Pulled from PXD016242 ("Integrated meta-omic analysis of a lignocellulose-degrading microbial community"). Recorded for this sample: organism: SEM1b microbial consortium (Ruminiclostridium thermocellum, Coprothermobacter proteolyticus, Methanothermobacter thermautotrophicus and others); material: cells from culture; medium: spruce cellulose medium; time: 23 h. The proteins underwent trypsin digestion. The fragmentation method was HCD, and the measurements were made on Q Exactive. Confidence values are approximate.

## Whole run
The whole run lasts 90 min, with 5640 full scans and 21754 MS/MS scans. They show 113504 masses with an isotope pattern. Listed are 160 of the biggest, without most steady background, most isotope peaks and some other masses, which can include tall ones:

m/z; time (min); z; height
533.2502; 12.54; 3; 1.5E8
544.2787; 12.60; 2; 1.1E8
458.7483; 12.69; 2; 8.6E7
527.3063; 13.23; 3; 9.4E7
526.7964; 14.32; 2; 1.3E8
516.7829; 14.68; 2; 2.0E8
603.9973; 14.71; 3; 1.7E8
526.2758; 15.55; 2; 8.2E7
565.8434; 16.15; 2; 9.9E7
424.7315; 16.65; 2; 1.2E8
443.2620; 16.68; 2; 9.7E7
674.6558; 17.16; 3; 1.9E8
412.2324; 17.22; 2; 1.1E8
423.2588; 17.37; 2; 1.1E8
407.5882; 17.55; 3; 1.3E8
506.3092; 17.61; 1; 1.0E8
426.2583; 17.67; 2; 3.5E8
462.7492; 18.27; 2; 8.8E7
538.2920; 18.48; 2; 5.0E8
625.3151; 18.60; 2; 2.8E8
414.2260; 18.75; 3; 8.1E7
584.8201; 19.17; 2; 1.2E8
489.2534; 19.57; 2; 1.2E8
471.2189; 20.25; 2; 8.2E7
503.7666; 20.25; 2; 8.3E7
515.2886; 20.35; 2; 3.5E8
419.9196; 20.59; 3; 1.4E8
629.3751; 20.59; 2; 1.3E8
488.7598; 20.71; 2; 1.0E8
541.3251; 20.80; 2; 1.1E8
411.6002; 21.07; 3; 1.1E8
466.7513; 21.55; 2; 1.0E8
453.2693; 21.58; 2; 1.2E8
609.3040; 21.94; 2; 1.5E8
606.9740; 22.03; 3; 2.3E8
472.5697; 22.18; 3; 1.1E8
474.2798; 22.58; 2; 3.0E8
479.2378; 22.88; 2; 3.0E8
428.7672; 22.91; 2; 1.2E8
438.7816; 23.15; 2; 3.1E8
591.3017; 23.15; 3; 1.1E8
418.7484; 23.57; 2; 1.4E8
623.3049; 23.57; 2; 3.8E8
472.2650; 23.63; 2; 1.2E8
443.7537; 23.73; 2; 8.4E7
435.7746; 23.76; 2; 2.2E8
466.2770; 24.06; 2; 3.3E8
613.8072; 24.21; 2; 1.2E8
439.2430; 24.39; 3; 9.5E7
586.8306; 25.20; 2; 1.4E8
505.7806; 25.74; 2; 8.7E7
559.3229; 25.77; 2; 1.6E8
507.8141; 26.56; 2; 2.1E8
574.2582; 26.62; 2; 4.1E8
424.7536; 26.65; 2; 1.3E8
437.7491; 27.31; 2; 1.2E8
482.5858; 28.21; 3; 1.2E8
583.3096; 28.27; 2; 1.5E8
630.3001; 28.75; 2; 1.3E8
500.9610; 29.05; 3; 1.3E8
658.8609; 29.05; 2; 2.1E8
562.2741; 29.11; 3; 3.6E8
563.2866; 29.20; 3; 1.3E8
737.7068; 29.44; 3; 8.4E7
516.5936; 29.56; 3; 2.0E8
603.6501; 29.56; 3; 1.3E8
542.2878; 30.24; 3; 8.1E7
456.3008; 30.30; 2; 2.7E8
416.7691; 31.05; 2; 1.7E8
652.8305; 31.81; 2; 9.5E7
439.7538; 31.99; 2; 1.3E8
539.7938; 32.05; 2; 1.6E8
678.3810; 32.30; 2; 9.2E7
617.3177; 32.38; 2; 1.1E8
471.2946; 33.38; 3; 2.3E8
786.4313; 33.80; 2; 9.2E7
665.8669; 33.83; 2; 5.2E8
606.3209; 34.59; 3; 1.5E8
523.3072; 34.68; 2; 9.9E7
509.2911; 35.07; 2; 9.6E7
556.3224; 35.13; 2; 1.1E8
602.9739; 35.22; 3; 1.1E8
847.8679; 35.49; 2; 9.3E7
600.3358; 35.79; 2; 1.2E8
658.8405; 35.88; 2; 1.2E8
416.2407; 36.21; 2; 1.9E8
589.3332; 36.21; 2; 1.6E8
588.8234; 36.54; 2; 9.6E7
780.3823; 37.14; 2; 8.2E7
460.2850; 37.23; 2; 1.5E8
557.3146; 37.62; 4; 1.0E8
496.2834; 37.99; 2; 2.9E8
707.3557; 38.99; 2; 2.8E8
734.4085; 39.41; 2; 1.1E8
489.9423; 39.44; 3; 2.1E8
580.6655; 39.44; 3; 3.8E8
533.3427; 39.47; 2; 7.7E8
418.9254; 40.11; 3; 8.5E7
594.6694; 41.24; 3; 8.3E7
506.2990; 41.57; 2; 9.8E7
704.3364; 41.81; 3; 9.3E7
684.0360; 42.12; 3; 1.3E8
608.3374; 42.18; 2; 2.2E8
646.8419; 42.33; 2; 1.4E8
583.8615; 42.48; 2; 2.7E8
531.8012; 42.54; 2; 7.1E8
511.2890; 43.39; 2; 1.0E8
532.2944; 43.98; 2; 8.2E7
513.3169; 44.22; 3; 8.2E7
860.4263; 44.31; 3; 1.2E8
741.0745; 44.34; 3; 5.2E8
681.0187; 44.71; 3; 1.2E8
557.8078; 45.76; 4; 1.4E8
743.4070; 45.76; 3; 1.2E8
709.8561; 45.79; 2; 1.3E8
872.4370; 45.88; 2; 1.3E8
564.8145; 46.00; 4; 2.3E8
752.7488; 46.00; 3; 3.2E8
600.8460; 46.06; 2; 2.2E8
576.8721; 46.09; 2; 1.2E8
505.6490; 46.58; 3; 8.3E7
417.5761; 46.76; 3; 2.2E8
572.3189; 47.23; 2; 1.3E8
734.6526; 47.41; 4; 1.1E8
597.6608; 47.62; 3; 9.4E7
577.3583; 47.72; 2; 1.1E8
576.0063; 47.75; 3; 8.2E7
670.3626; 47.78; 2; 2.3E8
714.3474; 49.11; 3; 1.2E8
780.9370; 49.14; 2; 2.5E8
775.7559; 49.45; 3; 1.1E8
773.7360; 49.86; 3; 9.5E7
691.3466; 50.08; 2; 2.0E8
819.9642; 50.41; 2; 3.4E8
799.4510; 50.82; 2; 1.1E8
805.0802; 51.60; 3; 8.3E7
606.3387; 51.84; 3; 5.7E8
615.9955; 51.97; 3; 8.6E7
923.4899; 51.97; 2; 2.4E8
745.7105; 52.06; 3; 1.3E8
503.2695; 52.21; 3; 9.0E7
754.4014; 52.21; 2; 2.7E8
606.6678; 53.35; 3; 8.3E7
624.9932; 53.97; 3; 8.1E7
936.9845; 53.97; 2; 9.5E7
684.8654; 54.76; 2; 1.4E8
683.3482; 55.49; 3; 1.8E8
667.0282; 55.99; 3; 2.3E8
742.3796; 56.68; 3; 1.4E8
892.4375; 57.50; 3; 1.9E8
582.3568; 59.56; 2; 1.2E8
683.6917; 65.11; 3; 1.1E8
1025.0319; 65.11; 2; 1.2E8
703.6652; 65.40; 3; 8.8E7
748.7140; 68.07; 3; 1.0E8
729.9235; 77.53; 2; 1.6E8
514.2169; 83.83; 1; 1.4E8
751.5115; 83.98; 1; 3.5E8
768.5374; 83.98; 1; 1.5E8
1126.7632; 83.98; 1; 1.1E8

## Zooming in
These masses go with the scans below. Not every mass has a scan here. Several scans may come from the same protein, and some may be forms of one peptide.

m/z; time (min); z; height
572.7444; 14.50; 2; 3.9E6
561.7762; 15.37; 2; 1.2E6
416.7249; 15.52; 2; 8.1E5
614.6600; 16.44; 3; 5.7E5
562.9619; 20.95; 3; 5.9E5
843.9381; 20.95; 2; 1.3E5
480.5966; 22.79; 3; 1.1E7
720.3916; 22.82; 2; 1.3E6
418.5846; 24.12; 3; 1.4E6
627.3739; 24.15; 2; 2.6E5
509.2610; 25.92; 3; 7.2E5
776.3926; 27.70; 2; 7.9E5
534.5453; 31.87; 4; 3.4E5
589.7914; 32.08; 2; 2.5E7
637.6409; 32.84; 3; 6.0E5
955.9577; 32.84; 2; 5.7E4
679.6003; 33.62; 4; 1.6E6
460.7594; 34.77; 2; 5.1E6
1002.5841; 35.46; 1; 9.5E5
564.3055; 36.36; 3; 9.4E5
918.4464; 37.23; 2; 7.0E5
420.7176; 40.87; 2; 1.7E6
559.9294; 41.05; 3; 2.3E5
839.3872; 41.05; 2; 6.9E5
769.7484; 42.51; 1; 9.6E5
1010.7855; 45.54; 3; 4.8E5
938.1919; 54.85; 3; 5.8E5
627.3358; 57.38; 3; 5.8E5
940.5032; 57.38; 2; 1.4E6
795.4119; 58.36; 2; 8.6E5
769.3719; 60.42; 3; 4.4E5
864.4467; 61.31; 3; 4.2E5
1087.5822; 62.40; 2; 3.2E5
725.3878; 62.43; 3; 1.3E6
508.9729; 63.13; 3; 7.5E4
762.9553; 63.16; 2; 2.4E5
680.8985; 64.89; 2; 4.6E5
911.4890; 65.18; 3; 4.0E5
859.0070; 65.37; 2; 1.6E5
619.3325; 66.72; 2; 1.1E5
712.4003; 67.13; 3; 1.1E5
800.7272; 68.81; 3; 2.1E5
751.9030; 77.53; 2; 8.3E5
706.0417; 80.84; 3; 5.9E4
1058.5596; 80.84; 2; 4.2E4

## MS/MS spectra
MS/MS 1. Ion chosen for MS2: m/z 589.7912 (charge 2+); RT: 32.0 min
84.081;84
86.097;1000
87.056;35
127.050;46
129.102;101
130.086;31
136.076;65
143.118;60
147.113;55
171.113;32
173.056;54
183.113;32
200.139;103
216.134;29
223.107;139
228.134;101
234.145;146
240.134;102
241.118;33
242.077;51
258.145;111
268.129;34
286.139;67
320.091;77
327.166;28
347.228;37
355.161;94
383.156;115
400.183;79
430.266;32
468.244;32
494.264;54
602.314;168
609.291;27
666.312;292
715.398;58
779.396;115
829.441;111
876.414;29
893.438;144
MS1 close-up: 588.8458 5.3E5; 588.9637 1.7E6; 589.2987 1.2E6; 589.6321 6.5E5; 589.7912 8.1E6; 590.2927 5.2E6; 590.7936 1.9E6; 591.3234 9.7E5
Fragment assignments: no assignments
Suggested sequence: unidentified

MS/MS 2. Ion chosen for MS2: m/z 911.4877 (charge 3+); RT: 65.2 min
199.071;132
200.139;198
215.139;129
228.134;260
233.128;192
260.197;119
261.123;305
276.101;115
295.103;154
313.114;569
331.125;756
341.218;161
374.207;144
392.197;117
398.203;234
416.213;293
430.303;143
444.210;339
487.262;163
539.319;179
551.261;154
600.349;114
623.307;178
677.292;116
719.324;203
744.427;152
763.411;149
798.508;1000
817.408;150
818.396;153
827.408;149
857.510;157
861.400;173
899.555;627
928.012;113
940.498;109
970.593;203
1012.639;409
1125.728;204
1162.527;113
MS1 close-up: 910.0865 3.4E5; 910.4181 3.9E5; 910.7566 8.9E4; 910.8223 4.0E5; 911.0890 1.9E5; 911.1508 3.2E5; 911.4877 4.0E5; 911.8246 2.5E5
Fragment assignments: y2 +IK at 260.20, y4 +GI at 430.30, y8 at 798.51, y9 +T at 899.56, y10 +L at 1012.64, y11 +L at 1125.73, b3 +ESN at 331.13, b4 +I at 444.21, b7 +PYI at 817.41, b10 +TED at 1162.53, b2-18 at 199.07, b3-18 at 313.11, a4 at 416.21, internal NI-28 at 200.14, internal IT at 215.14, internal NI at 228.13, internal PY-28 at 233.13, internal PY at 261.12, internal GLGI at 341.22, internal IPY at 374.21, internal PTGLGI at 539.32, internal PYITED at 719.32
Suggested sequence: ESNIPYITEDVNTELLTPTGLGIIK at M+2
Match probability: 55%
Close rivals: ESNIPYITEDVN[Deamidated]TELLTPTGLGIIK at M+1 (35%)
Protein: Pyridinium-3,5-bisthiocarboxylic acid mononucleotide nickel insertion protein (larC, A3DCC8, Acetivibrio thermocellus)

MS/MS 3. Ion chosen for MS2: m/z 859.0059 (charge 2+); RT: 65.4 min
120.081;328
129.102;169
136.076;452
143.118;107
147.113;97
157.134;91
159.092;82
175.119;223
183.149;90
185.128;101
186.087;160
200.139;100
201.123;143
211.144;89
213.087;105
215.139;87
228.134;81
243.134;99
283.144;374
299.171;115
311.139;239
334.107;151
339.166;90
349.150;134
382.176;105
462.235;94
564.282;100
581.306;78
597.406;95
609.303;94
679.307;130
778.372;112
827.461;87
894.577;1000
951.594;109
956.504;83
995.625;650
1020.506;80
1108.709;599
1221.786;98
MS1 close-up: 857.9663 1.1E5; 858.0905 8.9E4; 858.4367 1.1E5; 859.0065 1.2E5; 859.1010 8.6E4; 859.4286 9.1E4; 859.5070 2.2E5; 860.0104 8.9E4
Fragment assignments: y1 +R at 175.12, y5 at 597.41, y8 +PLS at 894.58, y9 +T at 995.63, y10 +L at 1108.71, y11 +L at 1221.79, b2 +FY at 311.14, b3 +A at 382.18, b5 +NL at 609.30, a2 at 283.14, a5 at 581.31, internal PL-28 at 183.15, internal AN at 186.09, internal NL-28 at 200.14, internal LS at 201.12, internal PL at 211.14, internal LT at 215.14, internal NL at 228.13, internal ANL at 299.17, internal YAN at 349.15, internal YANL at 462.24, immonium F at 120.08, immonium Y at 136.08
Suggested sequence: FYANLLTPLSPLVLR
Match probability: 99%
Protein: FprA family A-type flavoprotein (HA285_00910, A0A7J4MTT3, Methanothermobacter thermautotrophicus)

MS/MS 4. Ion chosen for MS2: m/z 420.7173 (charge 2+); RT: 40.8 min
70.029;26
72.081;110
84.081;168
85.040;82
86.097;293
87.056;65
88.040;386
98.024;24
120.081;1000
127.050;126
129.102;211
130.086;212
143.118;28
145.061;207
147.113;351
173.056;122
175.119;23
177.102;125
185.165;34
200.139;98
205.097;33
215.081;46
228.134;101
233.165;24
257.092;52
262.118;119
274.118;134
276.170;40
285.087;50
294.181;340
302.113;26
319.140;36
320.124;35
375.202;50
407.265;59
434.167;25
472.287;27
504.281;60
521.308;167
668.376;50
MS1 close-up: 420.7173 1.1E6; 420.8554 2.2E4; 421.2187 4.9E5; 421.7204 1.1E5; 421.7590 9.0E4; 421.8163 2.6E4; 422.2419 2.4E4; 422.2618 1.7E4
Fragment assignments: y1 +K at 147.11, y2 +F at 294.18, y3 +I at 407.27, y4 +N at 521.31, y5 +F at 668.38, b2 +DG at 173.06, b3 +F at 320.12, b4 +N at 434.17, y1-18 at 129.10, y1-17 at 130.09, y2-18 at 276.17, y4-17 at 504.28, b3-18 at 302.11, a1 at 88.04, a2 at 145.06, internal GF-28 at 177.10, internal NI-28 at 200.14, internal GF at 205.10, internal NI at 228.13, internal FN at 262.12, internal GFN at 319.14, internal FNI at 375.20, immonium K-17 at 84.08, immonium L/I at 86.10, immonium N at 87.06, immonium F at 120.08
Suggested sequence: DGFNIFK
Match probability: 99%
Protein: Glutamine synthetase (Cthe_0202, A3DBW4, Acetivibrio thermocellus)

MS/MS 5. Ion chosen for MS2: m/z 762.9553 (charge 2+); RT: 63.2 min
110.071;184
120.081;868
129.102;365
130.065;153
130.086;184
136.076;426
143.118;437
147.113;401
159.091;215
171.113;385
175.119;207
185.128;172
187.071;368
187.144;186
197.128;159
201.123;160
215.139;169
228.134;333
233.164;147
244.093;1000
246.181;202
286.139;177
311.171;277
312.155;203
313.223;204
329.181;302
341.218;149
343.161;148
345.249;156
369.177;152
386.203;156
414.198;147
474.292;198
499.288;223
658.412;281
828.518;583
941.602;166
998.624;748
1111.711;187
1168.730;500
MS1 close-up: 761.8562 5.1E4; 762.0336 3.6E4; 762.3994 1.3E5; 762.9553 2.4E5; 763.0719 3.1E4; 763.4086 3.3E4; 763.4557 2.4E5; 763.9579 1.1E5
Fragment assignments: y1 +K at 147.11, y2 +V at 246.18, y3 +V at 345.25, y4 +E at 474.29, y6 +AL at 658.41, y8 +GI at 828.52, y9 +L at 941.60, y10 +G at 998.62, y11 +L at 1111.71, y12 +G at 1168.73, b2 +AD at 187.07, b3 +G at 244.09, b5 +LG at 414.20, y1-18 at 129.10, y1-17 at 130.09, a5 at 386.20, internal GL-28 at 143.12, internal GL at 171.11, internal IA at 185.13, internal GLG at 228.13, internal DGL at 286.14, internal GLGL at 341.22, internal DGLG at 343.16
Suggested sequence: ADGLGLGLGIALEVVK
Match probability: 99%
Protein: histidine kinase (COPRO5265_0560, B5Y818, Coprothermobacter proteolyticus)

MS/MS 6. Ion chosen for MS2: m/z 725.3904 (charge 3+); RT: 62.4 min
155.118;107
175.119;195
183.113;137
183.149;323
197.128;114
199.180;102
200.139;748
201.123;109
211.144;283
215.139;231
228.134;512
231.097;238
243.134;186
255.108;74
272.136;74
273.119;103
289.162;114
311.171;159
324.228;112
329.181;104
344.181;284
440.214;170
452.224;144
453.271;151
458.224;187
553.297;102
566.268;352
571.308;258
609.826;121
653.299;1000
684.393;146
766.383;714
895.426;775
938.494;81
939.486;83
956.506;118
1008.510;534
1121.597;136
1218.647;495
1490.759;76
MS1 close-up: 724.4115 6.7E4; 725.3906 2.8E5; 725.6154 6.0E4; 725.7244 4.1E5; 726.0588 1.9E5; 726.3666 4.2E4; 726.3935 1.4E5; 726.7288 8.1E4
Fragment assignments: y1 +R at 175.12, y2 +N at 289.16, y3 +Y at 452.22, y4 +N at 566.27, y5 +S at 653.30, y6 +L at 766.38, y7 +E at 895.43, y8 +L at 1008.51, y9 +L at 1121.60, y10 +P at 1218.65, y10^2 at 609.83, y13 +GNT at 1490.76, b2 +NL at 228.13, b3 +T at 329.18, b4 +E at 458.22, b5 +L at 571.31, b6 +I at 684.39, b9 +GNT at 956.51, y2-17 at 272.14, b3-18 at 311.17, b4-18 at 440.21, b5-18 at 553.30, b9-18 at 938.49, b9-17 at 939.49, a2 at 200.14, internal LS-18 at 183.11, internal PL-28 at 183.15, internal LT-18 at 197.13, internal LS at 201.12, internal PL at 211.14, internal LT at 215.14, internal TE at 231.10, internal EL at 243.13, internal GNT-18 at 255.11, internal GNT at 273.12, internal PLL at 324.23, internal LTE at 344.18, internal PLLE at 453.27
Suggested sequence: NLTELIGNTPLLELSNYNR
Match probability: 99%
Protein: Cysteine synthase (Cthe_1840, A3DGI2, Acetivibrio thermocellus)

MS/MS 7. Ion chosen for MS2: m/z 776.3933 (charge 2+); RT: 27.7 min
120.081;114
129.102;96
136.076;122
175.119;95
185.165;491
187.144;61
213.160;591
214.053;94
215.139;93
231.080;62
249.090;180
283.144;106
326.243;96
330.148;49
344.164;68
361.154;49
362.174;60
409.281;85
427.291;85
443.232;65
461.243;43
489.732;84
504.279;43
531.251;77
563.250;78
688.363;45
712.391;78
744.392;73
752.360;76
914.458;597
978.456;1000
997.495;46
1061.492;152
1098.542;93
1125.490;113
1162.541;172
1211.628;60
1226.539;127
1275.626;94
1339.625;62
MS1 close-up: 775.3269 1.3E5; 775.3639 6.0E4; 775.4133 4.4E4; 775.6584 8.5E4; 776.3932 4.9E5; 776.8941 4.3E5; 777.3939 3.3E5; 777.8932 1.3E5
Fragment assignments: y1 +R at 175.12, y4 +SIE at 504.28, y6 +TM[Oxidation] at 752.36, y8 +PE at 978.46, y8^2 at 489.73, y9 +M[Oxidation] at 1125.49, y9^2 at 563.25, y10 +T at 1226.54, y11 +L at 1339.63, b2 +VI at 213.16, b3 +L at 326.24, b4 +T at 427.29, y6-64 at 688.36, y8-64 at 914.46, y9-64 at 1061.49, y9-64^2 at 531.25, y10-64 at 1162.54, y11-64 at 1275.63, b4-18 at 409.28, a2 at 185.17, precursor-64^2 at 744.39, internal LT-28 at 187.14, internal LT at 215.14, internal TM[Oxidation]-18 at 231.08, internal TM[Oxidation] at 249.09, internal LTM[Oxidation]-18 at 344.16, internal LTM[Oxidation] at 362.17
Suggested sequence: VILTM[Oxidation]PETM[Oxidation]SIER
Match probability: 99%
Protein: Cysteine synthase (Cthe_1840, A3DGI2, Acetivibrio thermocellus)

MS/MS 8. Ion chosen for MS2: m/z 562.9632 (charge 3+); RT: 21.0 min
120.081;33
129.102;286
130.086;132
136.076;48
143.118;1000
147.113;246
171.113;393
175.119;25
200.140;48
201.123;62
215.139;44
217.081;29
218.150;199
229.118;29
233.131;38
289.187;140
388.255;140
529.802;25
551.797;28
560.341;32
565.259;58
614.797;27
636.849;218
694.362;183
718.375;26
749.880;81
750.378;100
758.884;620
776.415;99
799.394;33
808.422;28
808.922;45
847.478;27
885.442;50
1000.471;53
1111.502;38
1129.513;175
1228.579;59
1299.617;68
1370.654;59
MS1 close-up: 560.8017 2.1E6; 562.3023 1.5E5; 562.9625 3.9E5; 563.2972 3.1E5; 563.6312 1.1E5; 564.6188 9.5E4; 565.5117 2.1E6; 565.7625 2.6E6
Fragment assignments: y1 +K at 147.11, y2 +A at 218.15, y3 +A at 289.19, y4 +V at 388.26, y7 +NTD at 718.38, y10^2 +RVE at 551.80, y12^2 +GL at 636.85, y13^2 +D at 694.36, y14^2 +E at 758.88, y15^2 +V at 808.42, b2 +AV at 171.11, b12 at 1299.62, y1-18 at 129.10, y1-17 at 130.09, y2-18 at 200.14, y2-17 at 201.12, y14-18^2 at 749.88, y14-17^2 at 750.38, a2 at 143.12, internal TD at 217.08, internal VE at 229.12, y15^2 iso1 at 808.92
Suggested sequence: AVEDGLRVENTDVAAK
Match probability: 99%
Protein: Ketol-acid reductoisomerase (NADP(+)) (ilvC, A3DIE1, Acetivibrio thermocellus)

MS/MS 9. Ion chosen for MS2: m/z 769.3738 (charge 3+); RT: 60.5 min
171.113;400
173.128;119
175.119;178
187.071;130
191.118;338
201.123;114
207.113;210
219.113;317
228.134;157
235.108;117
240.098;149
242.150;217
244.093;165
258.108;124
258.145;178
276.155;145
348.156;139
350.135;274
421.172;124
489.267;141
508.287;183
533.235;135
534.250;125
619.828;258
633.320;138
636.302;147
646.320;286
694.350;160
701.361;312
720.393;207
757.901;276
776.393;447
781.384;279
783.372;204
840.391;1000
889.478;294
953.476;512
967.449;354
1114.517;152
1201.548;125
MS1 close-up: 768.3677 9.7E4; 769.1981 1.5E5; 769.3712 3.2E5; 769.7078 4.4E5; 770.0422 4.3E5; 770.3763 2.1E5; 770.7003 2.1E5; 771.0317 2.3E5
Fragment assignments: y2 +EK at 276.16, y4 +NV at 489.27, y5 +M[Oxidation] at 636.30, y6 +F at 783.37, y7 +G at 840.39, y8 +L at 953.48, b2 +AF at 219.11, b3 +E at 348.16, b5 +QG at 533.24, b6 +I at 646.32, y2-18 at 258.15, y7-64 at 776.39, y8-64 at 889.48, a2 at 191.12, internal SFD at 350.14, internal SFDA at 421.17
Suggested sequence: AFEQGISFDASSILGFM[Oxidation]NVEK
Match probability: 99%
Protein: Glutamine synthetase (Cthe_0202, A3DBW4, Acetivibrio thermocellus)
Further peaks fit a co-eluting peptide: KLNRPSNEVAEYLLNEAGVAVLTGTSFGESGEGYLR, 5+, precursor 769.00. Ions: y1 at 175.12, y4 at 508.29, y6 at 694.35, y7 at 781.38, y9 at 967.45, y10 at 1114.52, y11 at 1201.55

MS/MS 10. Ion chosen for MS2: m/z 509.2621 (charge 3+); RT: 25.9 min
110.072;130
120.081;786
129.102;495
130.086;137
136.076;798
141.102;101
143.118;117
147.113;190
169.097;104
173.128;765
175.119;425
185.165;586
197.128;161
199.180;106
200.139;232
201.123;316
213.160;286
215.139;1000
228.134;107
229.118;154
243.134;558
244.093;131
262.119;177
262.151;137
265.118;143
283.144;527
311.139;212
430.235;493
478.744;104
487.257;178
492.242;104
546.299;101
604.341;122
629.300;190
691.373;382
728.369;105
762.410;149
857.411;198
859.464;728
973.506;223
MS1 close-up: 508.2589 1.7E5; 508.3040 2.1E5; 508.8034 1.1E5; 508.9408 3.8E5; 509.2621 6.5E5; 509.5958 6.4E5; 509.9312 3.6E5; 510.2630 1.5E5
Fragment assignments: y1 +R at 175.12, y5 at 604.34, y6 +S at 691.37, y7 +A at 762.41, y8 +P at 859.46, y8^2 at 430.24, y9 +N at 973.51, y9^2 at 487.26, b2 +LE at 243.13, y9-17^2 at 478.74, a2 at 215.14, internal PA-28 at 141.10, internal PA at 169.10, internal FN at 262.12, internal YF-28 at 283.14, internal YF at 311.14, immonium F at 120.08, immonium Y at 136.08
Suggested sequence: LEYFNPASSVKDR
Match probability: 99%
Protein: Cysteine synthase (Cthe_1840, A3DGI2, Acetivibrio thermocellus)

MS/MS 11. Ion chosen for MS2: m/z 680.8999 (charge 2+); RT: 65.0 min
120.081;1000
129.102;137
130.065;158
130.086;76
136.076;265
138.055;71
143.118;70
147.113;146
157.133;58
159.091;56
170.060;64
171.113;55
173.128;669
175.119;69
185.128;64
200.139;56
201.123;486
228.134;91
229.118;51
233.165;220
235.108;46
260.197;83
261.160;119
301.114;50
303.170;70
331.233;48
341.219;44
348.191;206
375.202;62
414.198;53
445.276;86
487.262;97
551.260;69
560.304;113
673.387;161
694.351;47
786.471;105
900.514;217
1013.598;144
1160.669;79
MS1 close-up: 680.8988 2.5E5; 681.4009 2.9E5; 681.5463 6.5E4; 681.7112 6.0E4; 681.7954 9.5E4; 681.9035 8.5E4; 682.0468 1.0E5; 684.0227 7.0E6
Fragment assignments: y1 +K at 147.11, y2 +L at 260.20, y3 +A at 331.23, y4 +N at 445.28, y5 +D at 560.30, y6 +L at 673.39, y7 +L at 786.47, y8 +N at 900.51, y9 +L at 1013.60, y10 +F at 1160.67, b2 +SL at 201.12, b3 +F at 348.19, y1-18 at 129.10, y1-17 at 130.09, a2 at 173.13, internal AL-28 at 157.13, internal AL at 185.13, internal LN-28 at 200.14, internal LN at 228.13, internal LD at 229.12, internal LF-28 at 233.17, internal LF at 261.16, internal DNA at 301.11, internal LNL at 341.22, internal FLN at 375.20, internal LDNA at 414.20, immonium F at 120.08
Suggested sequence: SLFLNLLDNALK
Match probability: 99%
Protein: histidine kinase (COPRO5265_0560, B5Y818, Coprothermobacter proteolyticus)

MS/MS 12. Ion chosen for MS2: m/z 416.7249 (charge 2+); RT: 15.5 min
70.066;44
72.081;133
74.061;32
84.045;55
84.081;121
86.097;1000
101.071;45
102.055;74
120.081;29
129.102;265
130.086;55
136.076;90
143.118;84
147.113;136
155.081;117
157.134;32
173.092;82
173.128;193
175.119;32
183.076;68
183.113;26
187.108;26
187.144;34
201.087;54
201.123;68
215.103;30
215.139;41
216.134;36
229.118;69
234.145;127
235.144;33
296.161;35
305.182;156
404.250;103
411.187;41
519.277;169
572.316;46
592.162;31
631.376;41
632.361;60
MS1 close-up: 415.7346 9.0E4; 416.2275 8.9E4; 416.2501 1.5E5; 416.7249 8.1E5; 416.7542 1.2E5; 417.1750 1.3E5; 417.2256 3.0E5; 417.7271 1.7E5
Fragment assignments: y1 +K at 147.11, y2 +S at 234.15, y3 +A at 305.18, y4 +V at 404.25, y5 +D at 519.28, y6 +L at 632.36, b2 +EA at 201.09, y1-18 at 129.10, y1-17 at 130.09, y2-18 at 216.13, b2-18 at 183.08, b3-18 at 296.16, b4-18 at 411.19, a1 at 102.06, a2 at 173.09, internal DV-28 at 187.11, internal LD-28 at 201.12, internal DV at 215.10, internal LD at 229.12, immonium V at 72.08, immonium E-18 at 84.05, immonium K-17 at 84.08, immonium L/I at 86.10
Suggested sequence: EALDVASK
Match probability: 99%
Protein: Glutamine synthetase (Cthe_0202, A3DBW4, Acetivibrio thermocellus)

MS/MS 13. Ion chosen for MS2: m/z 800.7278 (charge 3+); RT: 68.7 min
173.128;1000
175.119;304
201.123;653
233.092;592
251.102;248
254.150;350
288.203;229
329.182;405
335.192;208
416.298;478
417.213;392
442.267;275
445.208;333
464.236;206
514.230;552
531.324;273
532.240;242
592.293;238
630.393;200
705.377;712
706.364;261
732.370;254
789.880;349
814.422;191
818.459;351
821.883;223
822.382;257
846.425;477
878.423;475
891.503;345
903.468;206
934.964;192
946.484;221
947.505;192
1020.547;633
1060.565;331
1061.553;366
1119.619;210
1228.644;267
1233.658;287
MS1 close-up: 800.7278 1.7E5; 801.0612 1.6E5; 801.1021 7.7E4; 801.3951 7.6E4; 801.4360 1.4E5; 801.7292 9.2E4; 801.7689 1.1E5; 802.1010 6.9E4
Fragment assignments: y1 +R at 175.12, y2 +L at 288.20, y3 +K at 416.30, y4 +D at 531.32, y5 +V at 630.39, y7 +NF at 891.50, y8 +E at 1020.55, y9 +V at 1119.62, y10 +N at 1233.66, y13^2 +DM[Oxidation]M[Oxidation] at 821.88, y14^2 +L at 878.42, y15^2 +I at 934.96, b4 at 445.21, b5 +S at 532.24, y13-64^2 at 789.88, y14-64^2 at 846.43, b5-18 at 514.23, a3 at 254.15, a4 at 417.21, y13^2 iso1 at 822.38
Suggested sequence: [Gln->pyro-Glu]-QGIYSILDM[Oxidation]M[Oxidation]NVENFVDKLR
Match probability: 99%
Protein: Bifunctional enzyme Fae/Hps (fae-hps, O27518, Methanothermobacter thermautotrophicus)

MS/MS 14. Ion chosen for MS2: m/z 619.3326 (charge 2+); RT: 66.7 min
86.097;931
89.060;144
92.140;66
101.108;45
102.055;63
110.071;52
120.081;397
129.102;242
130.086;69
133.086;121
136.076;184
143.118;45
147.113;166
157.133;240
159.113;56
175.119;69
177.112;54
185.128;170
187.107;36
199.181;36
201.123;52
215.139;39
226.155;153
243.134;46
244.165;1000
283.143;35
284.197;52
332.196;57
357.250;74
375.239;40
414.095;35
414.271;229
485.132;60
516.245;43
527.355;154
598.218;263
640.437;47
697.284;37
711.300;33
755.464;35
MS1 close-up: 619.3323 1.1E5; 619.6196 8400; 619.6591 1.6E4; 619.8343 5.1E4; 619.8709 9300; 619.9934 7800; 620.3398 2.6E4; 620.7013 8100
Fragment assignments: y1 +K at 147.11, y2 +P at 244.17, y3 +I at 357.25, y4 +G at 414.27, y5 +L at 527.36, y6 +I at 640.44, y7 +D at 755.46, b2 +LA at 185.13, b3 +F at 332.20, b5 +C[Trioxidation]D at 598.22, b6 +I at 711.30, y1-18 at 129.10, y1-17 at 130.09, y2-18 at 226.16, a2 at 157.13, internal ILG at 284.20, internal FC[Trioxidation]D at 414.10, internal AFC[Trioxidation]D at 485.13, immonium L/I at 86.10, immonium K at 101.11, immonium F at 120.08
Suggested sequence: LAFC[Trioxidation]DILGIPK
Match probability: 90%
Protein: Glutamine synthetase (Cthe_0202, A3DBW4, Acetivibrio thermocellus)

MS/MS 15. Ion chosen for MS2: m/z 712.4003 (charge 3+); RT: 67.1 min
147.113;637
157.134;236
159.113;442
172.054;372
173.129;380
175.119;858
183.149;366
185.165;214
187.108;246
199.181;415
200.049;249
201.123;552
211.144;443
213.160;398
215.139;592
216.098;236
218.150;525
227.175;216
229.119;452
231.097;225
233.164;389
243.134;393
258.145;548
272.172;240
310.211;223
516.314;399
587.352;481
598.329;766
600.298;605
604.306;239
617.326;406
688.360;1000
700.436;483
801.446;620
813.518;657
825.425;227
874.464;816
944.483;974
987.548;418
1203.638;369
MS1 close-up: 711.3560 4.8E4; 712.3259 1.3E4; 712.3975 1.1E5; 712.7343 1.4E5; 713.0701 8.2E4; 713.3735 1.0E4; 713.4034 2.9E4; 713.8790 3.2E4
Fragment assignments: no assignments
Suggested sequence: unknown
Several fragments fit a peptide of similar m/z: KFIENLEIFSLLANVADAK, 3+, precursor 712.40. Ions: y1 at 147.11, y2 at 218.15, y6 at 617.33, y7 at 688.36, y8 at 801.45, b7 at 874.46, b8 at 987.55

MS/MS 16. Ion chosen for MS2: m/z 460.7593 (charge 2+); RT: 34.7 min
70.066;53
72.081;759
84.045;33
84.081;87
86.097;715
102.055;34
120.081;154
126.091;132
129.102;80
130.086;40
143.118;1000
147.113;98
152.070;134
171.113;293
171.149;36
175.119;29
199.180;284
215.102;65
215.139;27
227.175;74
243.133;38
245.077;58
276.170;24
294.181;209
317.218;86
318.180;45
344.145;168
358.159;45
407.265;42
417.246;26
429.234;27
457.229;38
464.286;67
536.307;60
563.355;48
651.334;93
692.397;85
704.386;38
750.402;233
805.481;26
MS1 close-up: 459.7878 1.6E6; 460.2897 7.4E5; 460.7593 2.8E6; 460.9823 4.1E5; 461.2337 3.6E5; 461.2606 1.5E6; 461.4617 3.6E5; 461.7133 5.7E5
Fragment assignments: y1 +K at 147.11, y2 +F at 294.18, y3 +I at 407.27, y4 +E at 536.31, y5 +D at 651.33, y6 +V at 750.40, b2 +AV at 171.11, y1-18 at 129.10, y1-17 at 130.09, y2-18 at 276.17, a2 at 143.12, internal VD at 215.10, internal EI-28 at 215.14, internal EI at 243.13, internal DE at 245.08, internal VDE at 344.15, internal DEI at 358.16, internal VDEI at 457.23, immonium V at 72.08, immonium E-18 at 84.05, immonium K-17 at 84.08, immonium L/I at 86.10, immonium E at 102.06, immonium F at 120.08
Suggested sequence: AVVDEIFK
Match probability: 99%
Protein: Cysteine synthase (Cthe_1840, A3DGI2, Acetivibrio thermocellus)

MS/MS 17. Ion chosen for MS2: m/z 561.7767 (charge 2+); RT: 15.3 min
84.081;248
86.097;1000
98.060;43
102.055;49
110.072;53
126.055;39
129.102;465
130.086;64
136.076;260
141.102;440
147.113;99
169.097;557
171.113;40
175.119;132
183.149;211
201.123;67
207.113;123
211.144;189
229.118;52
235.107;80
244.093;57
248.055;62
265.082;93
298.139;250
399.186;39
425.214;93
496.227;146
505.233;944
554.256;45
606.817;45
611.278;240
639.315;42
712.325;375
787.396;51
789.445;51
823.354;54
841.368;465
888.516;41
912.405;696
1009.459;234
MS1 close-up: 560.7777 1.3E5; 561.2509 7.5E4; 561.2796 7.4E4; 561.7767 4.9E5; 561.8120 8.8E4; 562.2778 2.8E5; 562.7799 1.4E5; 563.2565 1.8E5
Fragment assignments: y1 +R at 175.12, y3 +YS at 425.21, y4 +E at 554.26, y5 +G at 611.28, y6 +T at 712.33, y7 +E at 841.37, y8 +A at 912.41, y9 +P at 1009.46, y9^2 at 505.23, b2 +IP at 211.14, y7-18 at 823.35, y9-18^2 at 496.23, a2 at 183.15, internal PA-28 at 141.10, internal PA at 169.10, internal PAE at 298.14, internal PAET at 399.19, immonium L/I at 86.10, immonium E at 102.06, immonium Y at 136.08
Suggested sequence: IPAETGEYSR
Match probability: 99%
Protein: Glutamine synthetase (Cthe_0202, A3DBW4, Acetivibrio thermocellus)

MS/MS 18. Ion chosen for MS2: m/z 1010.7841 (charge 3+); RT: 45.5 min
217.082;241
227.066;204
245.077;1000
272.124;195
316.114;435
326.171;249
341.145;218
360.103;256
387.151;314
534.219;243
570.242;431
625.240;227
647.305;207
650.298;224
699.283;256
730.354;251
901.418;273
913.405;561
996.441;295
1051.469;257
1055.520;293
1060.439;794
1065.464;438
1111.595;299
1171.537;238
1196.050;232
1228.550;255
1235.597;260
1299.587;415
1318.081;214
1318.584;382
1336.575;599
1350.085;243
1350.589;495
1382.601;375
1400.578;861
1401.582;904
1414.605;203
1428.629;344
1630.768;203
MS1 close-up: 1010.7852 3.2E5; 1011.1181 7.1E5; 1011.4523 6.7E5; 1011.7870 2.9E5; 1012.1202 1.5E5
Fragment assignments: y8 at 901.42, y14 at 1630.77, b3 +AAE at 272.12, b4 +D at 387.15, b5 +F at 534.22, b6 +L at 647.31, b8 +EH at 913.41, b9 +M[Oxidation] at 1060.44, b12 +PQD at 1400.58, b18^2 at 1065.46, b23^2 at 1350.09, b24^2 +E at 1414.61, b9-64 at 996.44, b10-18^2 at 570.24, b12-64 at 1336.58, internal AED at 316.11, internal PLD at 326.17, internal PQD at 341.15, internal DED at 360.10, internal PLDEDE at 699.28, internal PDTM[Oxidation]RL at 730.35, b23^2 iso1 at 1350.59, b12 iso1 at 1401.58
Suggested sequence: AAEDFLEHM[Oxidation]PQDPDTM[Oxidation]RLPLDEDEAI
Match probability: 90%
Protein: Bifunctional enzyme Fae/Hps (fae-hps, O27518, Methanothermobacter thermautotrophicus)

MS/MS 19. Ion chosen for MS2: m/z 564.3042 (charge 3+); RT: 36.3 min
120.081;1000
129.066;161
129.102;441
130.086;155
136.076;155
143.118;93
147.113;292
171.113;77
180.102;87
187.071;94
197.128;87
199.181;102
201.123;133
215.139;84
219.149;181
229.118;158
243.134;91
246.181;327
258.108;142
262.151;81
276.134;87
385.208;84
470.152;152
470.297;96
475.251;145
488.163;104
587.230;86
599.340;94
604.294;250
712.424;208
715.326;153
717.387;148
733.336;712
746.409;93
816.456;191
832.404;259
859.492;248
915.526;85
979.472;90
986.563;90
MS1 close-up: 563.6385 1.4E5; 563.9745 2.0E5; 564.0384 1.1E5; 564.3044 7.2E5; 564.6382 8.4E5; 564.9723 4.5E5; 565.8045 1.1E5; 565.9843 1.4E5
Fragment assignments: y1 +K at 147.11, y2 +V at 246.18, y4 +ND at 475.25, y5 +E at 604.29, y6 +E at 733.34, y7 +V at 832.40, y8 +F at 979.47, b4 at 470.30, b6 +LE at 712.42, b7 +F at 859.49, y1-18 at 129.10, y1-17 at 130.09, y6-18 at 715.33, internal EV-28 at 201.12, internal LE-28 at 215.14, internal EV at 229.12, internal LE at 243.13, internal EEND at 488.16, immonium F at 120.08
Suggested sequence: IKEVLEFVEENDVK
Match probability: 98%
Protein: Glutamine synthetase (Cthe_0202, A3DBW4, Acetivibrio thermocellus)
Further peaks fit a co-eluting peptide: AGEAGLGFAVVADEVRK, 3+, precursor 563.64. Ions: b2 at 129.07, b3 at 258.11, y6 at 717.39, y7 at 816.46, y8 at 915.53, y9 at 986.56

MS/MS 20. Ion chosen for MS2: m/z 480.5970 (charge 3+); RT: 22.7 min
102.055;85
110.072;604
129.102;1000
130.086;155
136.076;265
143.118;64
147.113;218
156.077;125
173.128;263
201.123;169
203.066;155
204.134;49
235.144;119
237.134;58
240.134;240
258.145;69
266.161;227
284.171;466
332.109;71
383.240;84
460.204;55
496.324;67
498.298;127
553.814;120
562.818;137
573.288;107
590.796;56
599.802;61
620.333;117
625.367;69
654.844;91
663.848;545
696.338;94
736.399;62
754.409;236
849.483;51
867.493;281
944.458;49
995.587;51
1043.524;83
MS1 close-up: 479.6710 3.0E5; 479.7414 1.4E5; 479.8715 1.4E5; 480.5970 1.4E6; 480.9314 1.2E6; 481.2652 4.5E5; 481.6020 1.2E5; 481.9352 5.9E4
Fragment assignments: y1 +K at 147.11, y5 at 625.37, y7 +EL at 867.49, y9^2 +KE at 562.82, y10^2 +D at 620.33, y11^2 +S at 663.85, b2 +LS at 201.12, b5 +DKE at 573.29, b9 at 1043.52, b10^2 +H at 590.80, y1-18 at 129.10, y1-17 at 130.09, y7-18 at 849.48, y9-18^2 at 553.81, y11-18^2 at 654.84, a2 at 173.13, internal SD at 203.07, internal KE-18 at 240.13, internal KE at 258.15, internal SDKE at 460.20, immonium E at 102.06, immonium H at 110.07
Suggested sequence: LSDKEELLDHIK
Match probability: 75%
Close rivals: LSDKELELDHIK (10%); LSDEKELLDHIK (10%)
Protein: Murein DD-endopeptidase MepM and murein hydrolase activator NlpD, contain LysM domain (SAMN05660923_02059, A0A1H3AK25, Tepidimicrobium xylanilyticum), if the peptide is right

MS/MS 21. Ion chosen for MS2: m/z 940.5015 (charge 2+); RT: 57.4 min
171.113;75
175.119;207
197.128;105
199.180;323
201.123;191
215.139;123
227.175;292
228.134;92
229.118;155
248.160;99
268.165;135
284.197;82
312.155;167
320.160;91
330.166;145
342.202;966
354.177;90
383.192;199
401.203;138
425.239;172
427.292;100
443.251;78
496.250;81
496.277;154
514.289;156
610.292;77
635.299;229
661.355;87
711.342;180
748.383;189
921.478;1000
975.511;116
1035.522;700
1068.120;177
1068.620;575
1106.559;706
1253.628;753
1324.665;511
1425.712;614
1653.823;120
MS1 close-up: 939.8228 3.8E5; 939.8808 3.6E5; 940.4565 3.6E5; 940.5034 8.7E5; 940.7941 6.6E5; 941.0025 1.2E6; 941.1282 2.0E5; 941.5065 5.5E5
Fragment assignments: y1 +R at 175.12, y4 +SYA at 496.25, y5 +N at 610.29, y6 +T at 711.34, y8 +PI at 921.48, y9 +N at 1035.52, y10 +A at 1106.56, y11 +F at 1253.63, y12 +A at 1324.67, y13 +T at 1425.71, y15 +DI at 1653.82, b2 +IL at 227.18, b3 +D at 342.20, a2 at 199.18, internal IT-18 at 197.13, internal LD-28 at 201.12, internal IT at 215.14, internal LD at 229.12, internal DIT-18 at 312.16, internal TAF at 320.16, internal DIT at 330.17, internal DITA at 401.20, internal LDIT at 443.25
Suggested sequence: ILDITAFANPITNSYAR
Match probability: 99%
Protein: Glutamine synthetase (Cthe_0202, A3DBW4, Acetivibrio thermocellus)

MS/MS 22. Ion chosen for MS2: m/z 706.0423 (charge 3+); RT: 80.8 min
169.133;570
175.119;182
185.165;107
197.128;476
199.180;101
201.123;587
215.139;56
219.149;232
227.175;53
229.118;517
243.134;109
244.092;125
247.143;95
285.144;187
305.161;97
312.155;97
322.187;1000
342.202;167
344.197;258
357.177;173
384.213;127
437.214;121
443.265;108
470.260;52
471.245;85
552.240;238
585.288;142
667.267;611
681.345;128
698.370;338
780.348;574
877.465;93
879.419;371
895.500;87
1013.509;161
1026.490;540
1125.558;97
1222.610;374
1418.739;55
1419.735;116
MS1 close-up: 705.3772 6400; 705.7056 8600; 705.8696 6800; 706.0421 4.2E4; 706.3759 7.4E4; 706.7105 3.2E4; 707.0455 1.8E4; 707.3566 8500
Fragment assignments: y1 +R at 175.12, y2 +F at 322.19, y3 +D at 437.21, y4 +D at 552.24, y5 +D at 667.27, y6 +L at 780.35, y7 +V at 879.42, y8 +F at 1026.49, y9 +V at 1125.56, y10 +P at 1222.61, y12 +PV at 1418.74, b2 +DL at 229.12, b3 +L at 342.20, b4 +E at 471.25, b5 +N at 585.29, b6 +L at 698.37, y2-17 at 305.16, b6-17 at 681.35, b8-17 at 877.47, a2 at 201.12, internal PV-28 at 169.13, internal PV at 197.13, internal LL-28 at 199.18, internal LE-28 at 215.14, internal VF-28 at 219.15, internal LL at 227.18, internal LE at 243.13, internal EN at 244.09, internal VF at 247.14, internal PVF at 344.20, internal LEN at 357.18, internal VPVF at 443.27, internal LLEN at 470.26
Suggested sequence: DLLENLPVPVFVLDDDFR
Match probability: 99%
Protein: histidine kinase (COPRO5265_0560, B5Y818, Coprothermobacter proteolyticus)

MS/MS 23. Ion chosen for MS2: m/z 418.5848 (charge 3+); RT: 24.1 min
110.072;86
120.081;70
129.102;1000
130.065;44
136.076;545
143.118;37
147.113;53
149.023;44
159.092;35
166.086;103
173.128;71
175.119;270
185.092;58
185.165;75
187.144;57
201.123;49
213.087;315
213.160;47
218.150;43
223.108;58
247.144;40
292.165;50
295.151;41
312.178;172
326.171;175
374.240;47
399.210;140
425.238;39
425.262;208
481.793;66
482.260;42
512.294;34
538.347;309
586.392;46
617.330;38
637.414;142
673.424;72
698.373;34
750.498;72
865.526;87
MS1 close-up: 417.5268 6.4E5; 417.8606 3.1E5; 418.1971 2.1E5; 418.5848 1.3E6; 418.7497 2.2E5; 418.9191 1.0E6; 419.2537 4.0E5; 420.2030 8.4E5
Fragment assignments: y1 +R at 175.12, y2 +H at 312.18, y3 +L at 425.26, y4 +L at 538.35, y5 +V at 637.41, y6 +I at 750.50, y7 +D at 865.53, y8^2 +P at 481.79, b2 +YK at 292.17, b5 +PDI at 617.33, y2-17 at 295.15, internal PD-28 at 185.09, internal IV-28 at 185.17, internal PD at 213.09, internal IV at 213.16, internal PDI at 326.17, internal PDIV at 425.24, immonium H at 110.07, immonium Y at 136.08
Suggested sequence: YKPDIVLLHR
Match probability: 98%
Protein: Bifunctional enzyme Fae/Hps (fae-hps, O27518, Methanothermobacter thermautotrophicus)

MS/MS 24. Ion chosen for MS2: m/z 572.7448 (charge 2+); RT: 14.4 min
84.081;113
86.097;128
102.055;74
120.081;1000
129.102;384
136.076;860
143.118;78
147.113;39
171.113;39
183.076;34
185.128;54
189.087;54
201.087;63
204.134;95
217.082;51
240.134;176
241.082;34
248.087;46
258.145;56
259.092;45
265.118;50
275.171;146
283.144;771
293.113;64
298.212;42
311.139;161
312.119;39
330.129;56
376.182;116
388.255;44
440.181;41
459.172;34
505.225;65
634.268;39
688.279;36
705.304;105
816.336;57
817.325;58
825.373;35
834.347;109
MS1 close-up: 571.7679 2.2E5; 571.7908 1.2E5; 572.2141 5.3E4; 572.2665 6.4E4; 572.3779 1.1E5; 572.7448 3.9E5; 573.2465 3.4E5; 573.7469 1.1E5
Fragment assignments: no assignments
Suggested sequence: no confident match

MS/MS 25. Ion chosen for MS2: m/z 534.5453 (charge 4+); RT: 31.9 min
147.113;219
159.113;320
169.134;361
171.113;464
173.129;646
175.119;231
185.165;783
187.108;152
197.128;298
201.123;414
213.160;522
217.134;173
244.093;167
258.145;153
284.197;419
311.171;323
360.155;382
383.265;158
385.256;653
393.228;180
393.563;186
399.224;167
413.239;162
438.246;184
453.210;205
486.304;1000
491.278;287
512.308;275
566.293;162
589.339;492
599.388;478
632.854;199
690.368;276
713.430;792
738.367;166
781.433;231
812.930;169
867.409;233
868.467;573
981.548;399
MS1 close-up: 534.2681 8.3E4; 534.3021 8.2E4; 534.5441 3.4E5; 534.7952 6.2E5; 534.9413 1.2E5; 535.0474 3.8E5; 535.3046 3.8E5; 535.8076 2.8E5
Fragment assignments: y1 +K at 147.11, y4 +GPH at 438.25, y8 at 781.43, y9 +S at 868.47, y10 +L at 981.55, y10^2 at 491.28, y12^2 +PV at 589.34, y12^3 at 393.23, y13^2 +S at 632.85, y14^2 +D at 690.37, b2 +IV at 213.16, b3 +A at 284.20, b4 +V at 383.27, b5 +E at 512.31, a2 at 185.17, internal LSG at 258.15, internal PFD at 360.16, internal VAVE at 399.22, y12^3 iso1 at 393.56
Suggested sequence: IVAVEPFDSPVLSGGTKGPHK
Match probability: 99%
Protein: Cysteine synthase (Cthe_1840, A3DGI2, Acetivibrio thermocellus)

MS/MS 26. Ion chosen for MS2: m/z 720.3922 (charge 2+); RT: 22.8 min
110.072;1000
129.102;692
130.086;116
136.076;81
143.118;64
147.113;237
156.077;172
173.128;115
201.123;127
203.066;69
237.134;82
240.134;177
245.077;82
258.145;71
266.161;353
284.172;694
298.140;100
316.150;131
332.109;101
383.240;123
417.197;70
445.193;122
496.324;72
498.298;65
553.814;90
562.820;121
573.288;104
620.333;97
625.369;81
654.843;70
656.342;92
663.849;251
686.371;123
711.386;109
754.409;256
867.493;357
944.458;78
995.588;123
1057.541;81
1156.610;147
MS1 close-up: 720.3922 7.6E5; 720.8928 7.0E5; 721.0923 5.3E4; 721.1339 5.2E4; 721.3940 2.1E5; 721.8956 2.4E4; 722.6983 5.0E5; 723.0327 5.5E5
Fragment assignments: y1 +K at 147.11, y5 at 625.37, y7 +EL at 867.49, y8 +K at 995.59, y8^2 at 498.30, y9^2 +E at 562.82, y10^2 +D at 620.33, y11^2 +S at 663.85, b2 +LS at 201.12, b3 +D at 316.15, b4 +E at 445.19, b5 +K at 573.29, y1-18 at 129.10, y1-17 at 130.09, y9-18^2 at 553.81, y11-18^2 at 654.84, b3-18 at 298.14, a2 at 173.13, a4 at 417.20, precursor-18^2 at 711.39, internal SD at 203.07, internal EK-18 at 240.13, internal DE at 245.08, internal EK at 258.15, internal SDE at 332.11, immonium H at 110.07
Suggested sequence: LSDEKELLDHIK
Match probability: 45%
Close rivals: LSDKEELLDHIK (15%); LSDKEELLDIHK (15%); none of these (25%)

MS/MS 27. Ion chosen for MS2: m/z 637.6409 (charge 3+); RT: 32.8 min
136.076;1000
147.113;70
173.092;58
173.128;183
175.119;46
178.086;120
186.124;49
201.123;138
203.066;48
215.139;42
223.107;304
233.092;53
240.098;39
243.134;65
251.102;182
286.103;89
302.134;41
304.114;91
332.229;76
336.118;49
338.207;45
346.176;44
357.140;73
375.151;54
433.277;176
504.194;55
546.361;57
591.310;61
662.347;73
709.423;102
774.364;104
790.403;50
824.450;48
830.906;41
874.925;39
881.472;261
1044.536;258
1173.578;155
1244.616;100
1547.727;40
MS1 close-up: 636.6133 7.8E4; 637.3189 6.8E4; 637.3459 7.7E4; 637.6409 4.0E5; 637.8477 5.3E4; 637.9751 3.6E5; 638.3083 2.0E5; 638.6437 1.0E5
Fragment assignments: y1 +K at 147.11, y3 +GK at 332.23, y4 +T at 433.28, y5 +I at 546.36, y6 +Y at 709.42, y7 +D at 824.45, y8 +G at 881.47, y9 +Y at 1044.54, y10 +E at 1173.58, y11 +A at 1244.62, y14 +SDT at 1547.73, y14^2 at 774.36, y15^2 +I at 830.91, b2 +YS at 251.10, b2-18 at 233.09, b3-18 at 346.18, a2 at 223.11, internal TA at 173.09, internal SI-28 at 173.13, internal GK at 186.12, internal SI at 201.12, internal SD at 203.07, internal IT at 215.14, internal SDT-18 at 286.10, internal TAE at 302.13, internal SDT at 304.11, internal YGD at 336.12, internal SDTA at 375.15, immonium Y at 136.08
Suggested sequence: YSISDTAEYGDYITGKK
Match probability: 99%
Protein: Ketol-acid reductoisomerase (NADP(+)) (ilvC, A3DIE1, Acetivibrio thermocellus)

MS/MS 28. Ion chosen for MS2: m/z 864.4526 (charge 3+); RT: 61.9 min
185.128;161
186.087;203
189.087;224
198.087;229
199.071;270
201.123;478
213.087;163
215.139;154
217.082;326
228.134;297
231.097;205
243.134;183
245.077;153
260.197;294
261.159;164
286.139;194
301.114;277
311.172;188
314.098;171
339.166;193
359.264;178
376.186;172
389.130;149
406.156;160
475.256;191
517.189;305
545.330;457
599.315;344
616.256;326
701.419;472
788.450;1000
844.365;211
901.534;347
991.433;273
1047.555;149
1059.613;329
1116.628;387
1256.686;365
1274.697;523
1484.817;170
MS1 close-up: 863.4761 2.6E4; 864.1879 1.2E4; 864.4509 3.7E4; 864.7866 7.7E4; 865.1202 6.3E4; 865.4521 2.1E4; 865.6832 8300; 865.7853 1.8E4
Fragment assignments: y2 +LK at 260.20, y3 +V at 359.26, y5 +GE at 545.33, y7 +GV at 701.42, y8 +S at 788.45, y9 +I at 901.53, y11 +GT at 1059.61, y12 +G at 1116.63, y14 +GT at 1274.70, b2 +DT at 217.08, b4 +DG at 389.13, b5 +Q at 517.19, b6 +V at 616.26, b8 +DI at 844.37, b9 +F at 991.43, y14-18 at 1256.69, b2-18 at 199.07, b3-18 at 314.10, a2 at 189.09, internal GQ at 186.09, internal IS at 201.12, internal TI at 215.14, internal QV at 228.13, internal IF at 261.16, internal VGE at 286.14, internal DGQ at 301.11, internal DIF at 376.19, internal VDIF at 475.26
Suggested sequence: DTDGQVDIFVAGVGTGGTISGVGEVLK
Match probability: 90%
Protein: Cysteine synthase (Cthe_1840, A3DGI2, Acetivibrio thermocellus)

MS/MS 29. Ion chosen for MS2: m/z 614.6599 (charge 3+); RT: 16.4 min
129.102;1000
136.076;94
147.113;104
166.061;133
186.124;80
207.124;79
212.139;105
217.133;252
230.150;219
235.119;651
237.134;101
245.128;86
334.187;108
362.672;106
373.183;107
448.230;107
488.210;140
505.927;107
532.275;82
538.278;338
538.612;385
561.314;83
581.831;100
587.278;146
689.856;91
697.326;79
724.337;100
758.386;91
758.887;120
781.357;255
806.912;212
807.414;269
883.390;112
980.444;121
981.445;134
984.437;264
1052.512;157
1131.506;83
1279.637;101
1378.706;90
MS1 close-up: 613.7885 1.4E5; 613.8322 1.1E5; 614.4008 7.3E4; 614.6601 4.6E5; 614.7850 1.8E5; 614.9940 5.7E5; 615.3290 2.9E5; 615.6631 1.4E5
Fragment assignments: no assignments
Suggested sequence: unknown

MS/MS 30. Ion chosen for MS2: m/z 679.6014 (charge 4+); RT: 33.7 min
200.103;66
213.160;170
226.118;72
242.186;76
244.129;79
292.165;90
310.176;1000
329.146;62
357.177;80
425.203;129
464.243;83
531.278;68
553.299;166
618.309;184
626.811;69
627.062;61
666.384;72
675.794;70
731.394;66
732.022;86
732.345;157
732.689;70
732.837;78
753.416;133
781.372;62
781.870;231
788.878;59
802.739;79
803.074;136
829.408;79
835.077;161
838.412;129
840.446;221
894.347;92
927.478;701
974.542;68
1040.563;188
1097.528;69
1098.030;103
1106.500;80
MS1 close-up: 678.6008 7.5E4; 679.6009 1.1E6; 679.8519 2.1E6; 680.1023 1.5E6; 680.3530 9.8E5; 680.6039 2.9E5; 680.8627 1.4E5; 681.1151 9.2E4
Fragment assignments: no assignments
Suggested sequence: none found

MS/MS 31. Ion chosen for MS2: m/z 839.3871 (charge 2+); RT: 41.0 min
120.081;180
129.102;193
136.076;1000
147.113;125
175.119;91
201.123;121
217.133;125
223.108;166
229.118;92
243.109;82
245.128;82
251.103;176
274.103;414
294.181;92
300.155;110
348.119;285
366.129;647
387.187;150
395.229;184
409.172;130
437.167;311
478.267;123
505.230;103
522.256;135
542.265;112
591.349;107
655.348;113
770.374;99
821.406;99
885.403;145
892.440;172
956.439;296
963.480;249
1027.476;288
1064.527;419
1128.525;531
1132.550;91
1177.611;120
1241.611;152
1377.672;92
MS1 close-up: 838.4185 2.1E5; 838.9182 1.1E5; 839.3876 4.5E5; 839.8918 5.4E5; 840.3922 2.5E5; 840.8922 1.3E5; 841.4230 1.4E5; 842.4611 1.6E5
Fragment assignments: y1 +K at 147.11, y2 +F at 294.18, y3 +T at 395.23, y4 +M[Oxidation] at 542.27, y5 +L at 655.35, y6 +D at 770.37, y7 +D at 885.40, y8 +A at 956.44, y9 +A at 1027.48, y10 +T at 1128.53, y11 +L at 1241.61, b2 +YS at 251.10, b3 +D at 366.13, b4 +A at 437.17, y1-18 at 129.10, y4-64 at 478.27, y5-64 at 591.35, y7-64 at 821.41, y8-64 at 892.44, y9-64 at 963.48, y10-64 at 1064.53, y11-64 at 1177.61, b3-18 at 348.12, a2 at 223.11, a4 at 409.17, internal DL-28 at 201.12, internal DL at 229.12, internal SDA at 274.10, internal DAL at 300.16, internal SDAL at 387.19, immonium F at 120.08, immonium Y at 136.08
Suggested sequence: YSDALTAADDLM[Oxidation]TFK
Match probability: 99%
Protein: Glutamine synthetase (Cthe_0202, A3DBW4, Acetivibrio thermocellus)

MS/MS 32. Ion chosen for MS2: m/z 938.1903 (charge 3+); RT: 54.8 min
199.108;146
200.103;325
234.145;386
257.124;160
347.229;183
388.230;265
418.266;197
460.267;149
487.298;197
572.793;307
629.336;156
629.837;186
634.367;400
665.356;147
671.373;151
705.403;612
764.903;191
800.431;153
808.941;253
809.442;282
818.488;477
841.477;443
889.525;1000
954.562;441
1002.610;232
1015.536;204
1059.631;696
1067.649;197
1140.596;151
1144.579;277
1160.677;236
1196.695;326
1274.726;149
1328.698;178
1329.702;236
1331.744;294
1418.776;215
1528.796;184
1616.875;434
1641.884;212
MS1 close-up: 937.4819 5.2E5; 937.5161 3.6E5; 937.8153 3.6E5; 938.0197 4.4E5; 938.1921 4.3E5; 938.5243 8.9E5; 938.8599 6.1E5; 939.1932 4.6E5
Fragment assignments: y4 at 388.23, y5 +V at 487.30, y6 +F at 634.37, y7 +A at 705.40, y8 +L at 818.49, y9 +A at 889.53, y10 +I at 1002.61, y11 +G at 1059.63, y12 +T at 1160.68, y13 +N at 1274.73, y14 +G at 1331.74, y15 +S at 1418.78, y17 +PT at 1616.88, y17^2 at 808.94, b8 at 841.48, b9 +I at 954.56, b10 +I at 1067.65, b11 +E at 1196.70, y17-17^2 at 800.43, internal PT at 199.11, y17^2 iso1 at 809.44
Suggested sequence: GIINKDTVIIEPTSGNTGIALAFVAAAR
Match probability: 99%
Protein: Cysteine synthase (Cthe_1840, A3DGI2, Acetivibrio thermocellus)

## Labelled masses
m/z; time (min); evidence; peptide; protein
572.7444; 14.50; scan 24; unknown; -
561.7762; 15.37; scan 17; IPAETGEYSR; Glutamine synthetase (A3DBW4)
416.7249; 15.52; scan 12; EALDVASK; Glutamine synthetase (A3DBW4)
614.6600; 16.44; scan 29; unknown; -
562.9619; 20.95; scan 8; AVEDGLRVENTDVAAK; ilvC
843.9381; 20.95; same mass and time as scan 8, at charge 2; AVEDGLRVENTDVAAK; ilvC
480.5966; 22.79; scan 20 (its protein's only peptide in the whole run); LSDKEELLDHIK (uncertain); Murein DD-endopeptidase MepM and murein hydrolase activator NlpD, contain LysM domain (A0A1H3AK25), if the peptide is right (rests on one peptide)
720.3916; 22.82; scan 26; LSDEKELLDHIK (only a guess); -
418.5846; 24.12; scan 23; YKPDIVLLHR; fae-hps
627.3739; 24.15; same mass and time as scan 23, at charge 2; YKPDIVLLHR; fae-hps
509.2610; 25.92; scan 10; LEYFNPASSVKDR; Cysteine synthase (A3DGI2)
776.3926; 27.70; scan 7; VILTM[Oxidation]PETM[Oxidation]SIER; Cysteine synthase (A3DGI2)
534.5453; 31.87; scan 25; IVAVEPFDSPVLSGGTKGPHK; Cysteine synthase (A3DGI2)
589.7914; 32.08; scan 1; unknown; -
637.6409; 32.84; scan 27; YSISDTAEYGDYITGKK; ilvC
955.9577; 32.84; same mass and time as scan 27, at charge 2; YSISDTAEYGDYITGKK; ilvC
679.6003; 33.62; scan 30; unknown; -
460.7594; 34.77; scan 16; AVVDEIFK; Cysteine synthase (A3DGI2)
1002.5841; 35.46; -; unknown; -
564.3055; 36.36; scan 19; IKEVLEFVEENDVK; Glutamine synthetase (A3DBW4)
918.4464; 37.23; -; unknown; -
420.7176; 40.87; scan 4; DGFNIFK; Glutamine synthetase (A3DBW4)
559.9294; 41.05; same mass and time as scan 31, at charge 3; YSDALTAADDLM[Oxidation]TFK; Glutamine synthetase (A3DBW4)
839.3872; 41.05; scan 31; YSDALTAADDLM[Oxidation]TFK; Glutamine synthetase (A3DBW4)
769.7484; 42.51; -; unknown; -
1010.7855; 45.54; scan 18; AAEDFLEHM[Oxidation]PQDPDTM[Oxidation]RLPLDEDEAI; fae-hps
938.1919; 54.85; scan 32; GIINKDTVIIEPTSGNTGIALAFVAAAR; Cysteine synthase (A3DGI2)
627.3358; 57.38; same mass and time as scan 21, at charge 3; ILDITAFANPITNSYAR; Glutamine synthetase (A3DBW4)
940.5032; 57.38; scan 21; ILDITAFANPITNSYAR; Glutamine synthetase (A3DBW4)
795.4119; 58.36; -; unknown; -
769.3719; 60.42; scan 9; AFEQGISFDASSILGFM[Oxidation]NVEK; Glutamine synthetase (A3DBW4)
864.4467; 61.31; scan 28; DTDGQVDIFVAGVGTGGTISGVGEVLK; Cysteine synthase (A3DGI2)
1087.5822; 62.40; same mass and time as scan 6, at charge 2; NLTELIGNTPLLELSNYNR; Cysteine synthase (A3DGI2)
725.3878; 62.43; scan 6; NLTELIGNTPLLELSNYNR; Cysteine synthase (A3DGI2)
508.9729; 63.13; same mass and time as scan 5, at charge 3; ADGLGLGLGIALEVVK; histidine kinase (B5Y818)
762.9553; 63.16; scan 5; ADGLGLGLGIALEVVK; histidine kinase (B5Y818)
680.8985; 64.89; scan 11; SLFLNLLDNALK; histidine kinase (B5Y818)
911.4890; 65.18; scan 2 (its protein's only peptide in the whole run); ESNIPYITEDVNTELLTPTGLGIIK at M+2 (uncertain); larC (rests on one peptide)
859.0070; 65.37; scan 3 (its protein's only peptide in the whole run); FYANLLTPLSPLVLR; FprA family A-type flavoprotein (A0A7J4MTT3) (rests on one peptide)
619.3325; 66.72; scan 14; LAFC[Trioxidation]DILGIPK; Glutamine synthetase (A3DBW4)
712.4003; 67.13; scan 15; unknown; -
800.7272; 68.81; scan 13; [Gln->pyro-Glu]-QGIYSILDM[Oxidation]M[Oxidation]NVENFVDKLR; fae-hps
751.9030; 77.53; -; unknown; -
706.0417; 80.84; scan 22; DLLENLPVPVFVLDDDFR; histidine kinase (B5Y818)
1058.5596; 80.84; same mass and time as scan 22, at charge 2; DLLENLPVPVFVLDDDFR; histidine kinase (B5Y818)

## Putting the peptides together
- Scans 4, 9, 12, 14, 17, 19, 21 and 31: 8 peptides of Glutamine synthetase (Cthe_0202, A3DBW4, Acetivibrio thermocellus). These scans cover residues 7-20, 24-34, 46-66, 201-215, 253-259, 279-295, 318-327 and 388-395 of its 440 residues.
- Scans 5, 11 and 22: 3 peptides of histidine kinase (COPRO5265_0560, B5Y818, Coprothermobacter proteolyticus). These scans cover residues 40-57, 257-268 and 317-332 of its 357 residues.
- Scans 6, 7, 10, 16, 25, 28 and 32: 7 peptides of Cysteine synthase (Cthe_1840, A3DGI2, Acetivibrio thermocellus). These scans cover residues 7-25, 37-49, 62-89, 93-105, 168-194, 202-222 and 238-245 of its 311 residues.
- Scans 8 and 27: 2 peptides of Ketol-acid reductoisomerase (NADP(+)) (ilvC, A3DIE1, Acetivibrio thermocellus). These scans cover residues 57-72 and 249-265 of its 331 residues.
- Scans 13, 18 and 23: 3 peptides of Bifunctional enzyme Fae/Hps (fae-hps, O27518, Methanothermobacter thermautotrophicus). These scans cover residues 275-294, 298-307 and 381-406 of its 406 residues.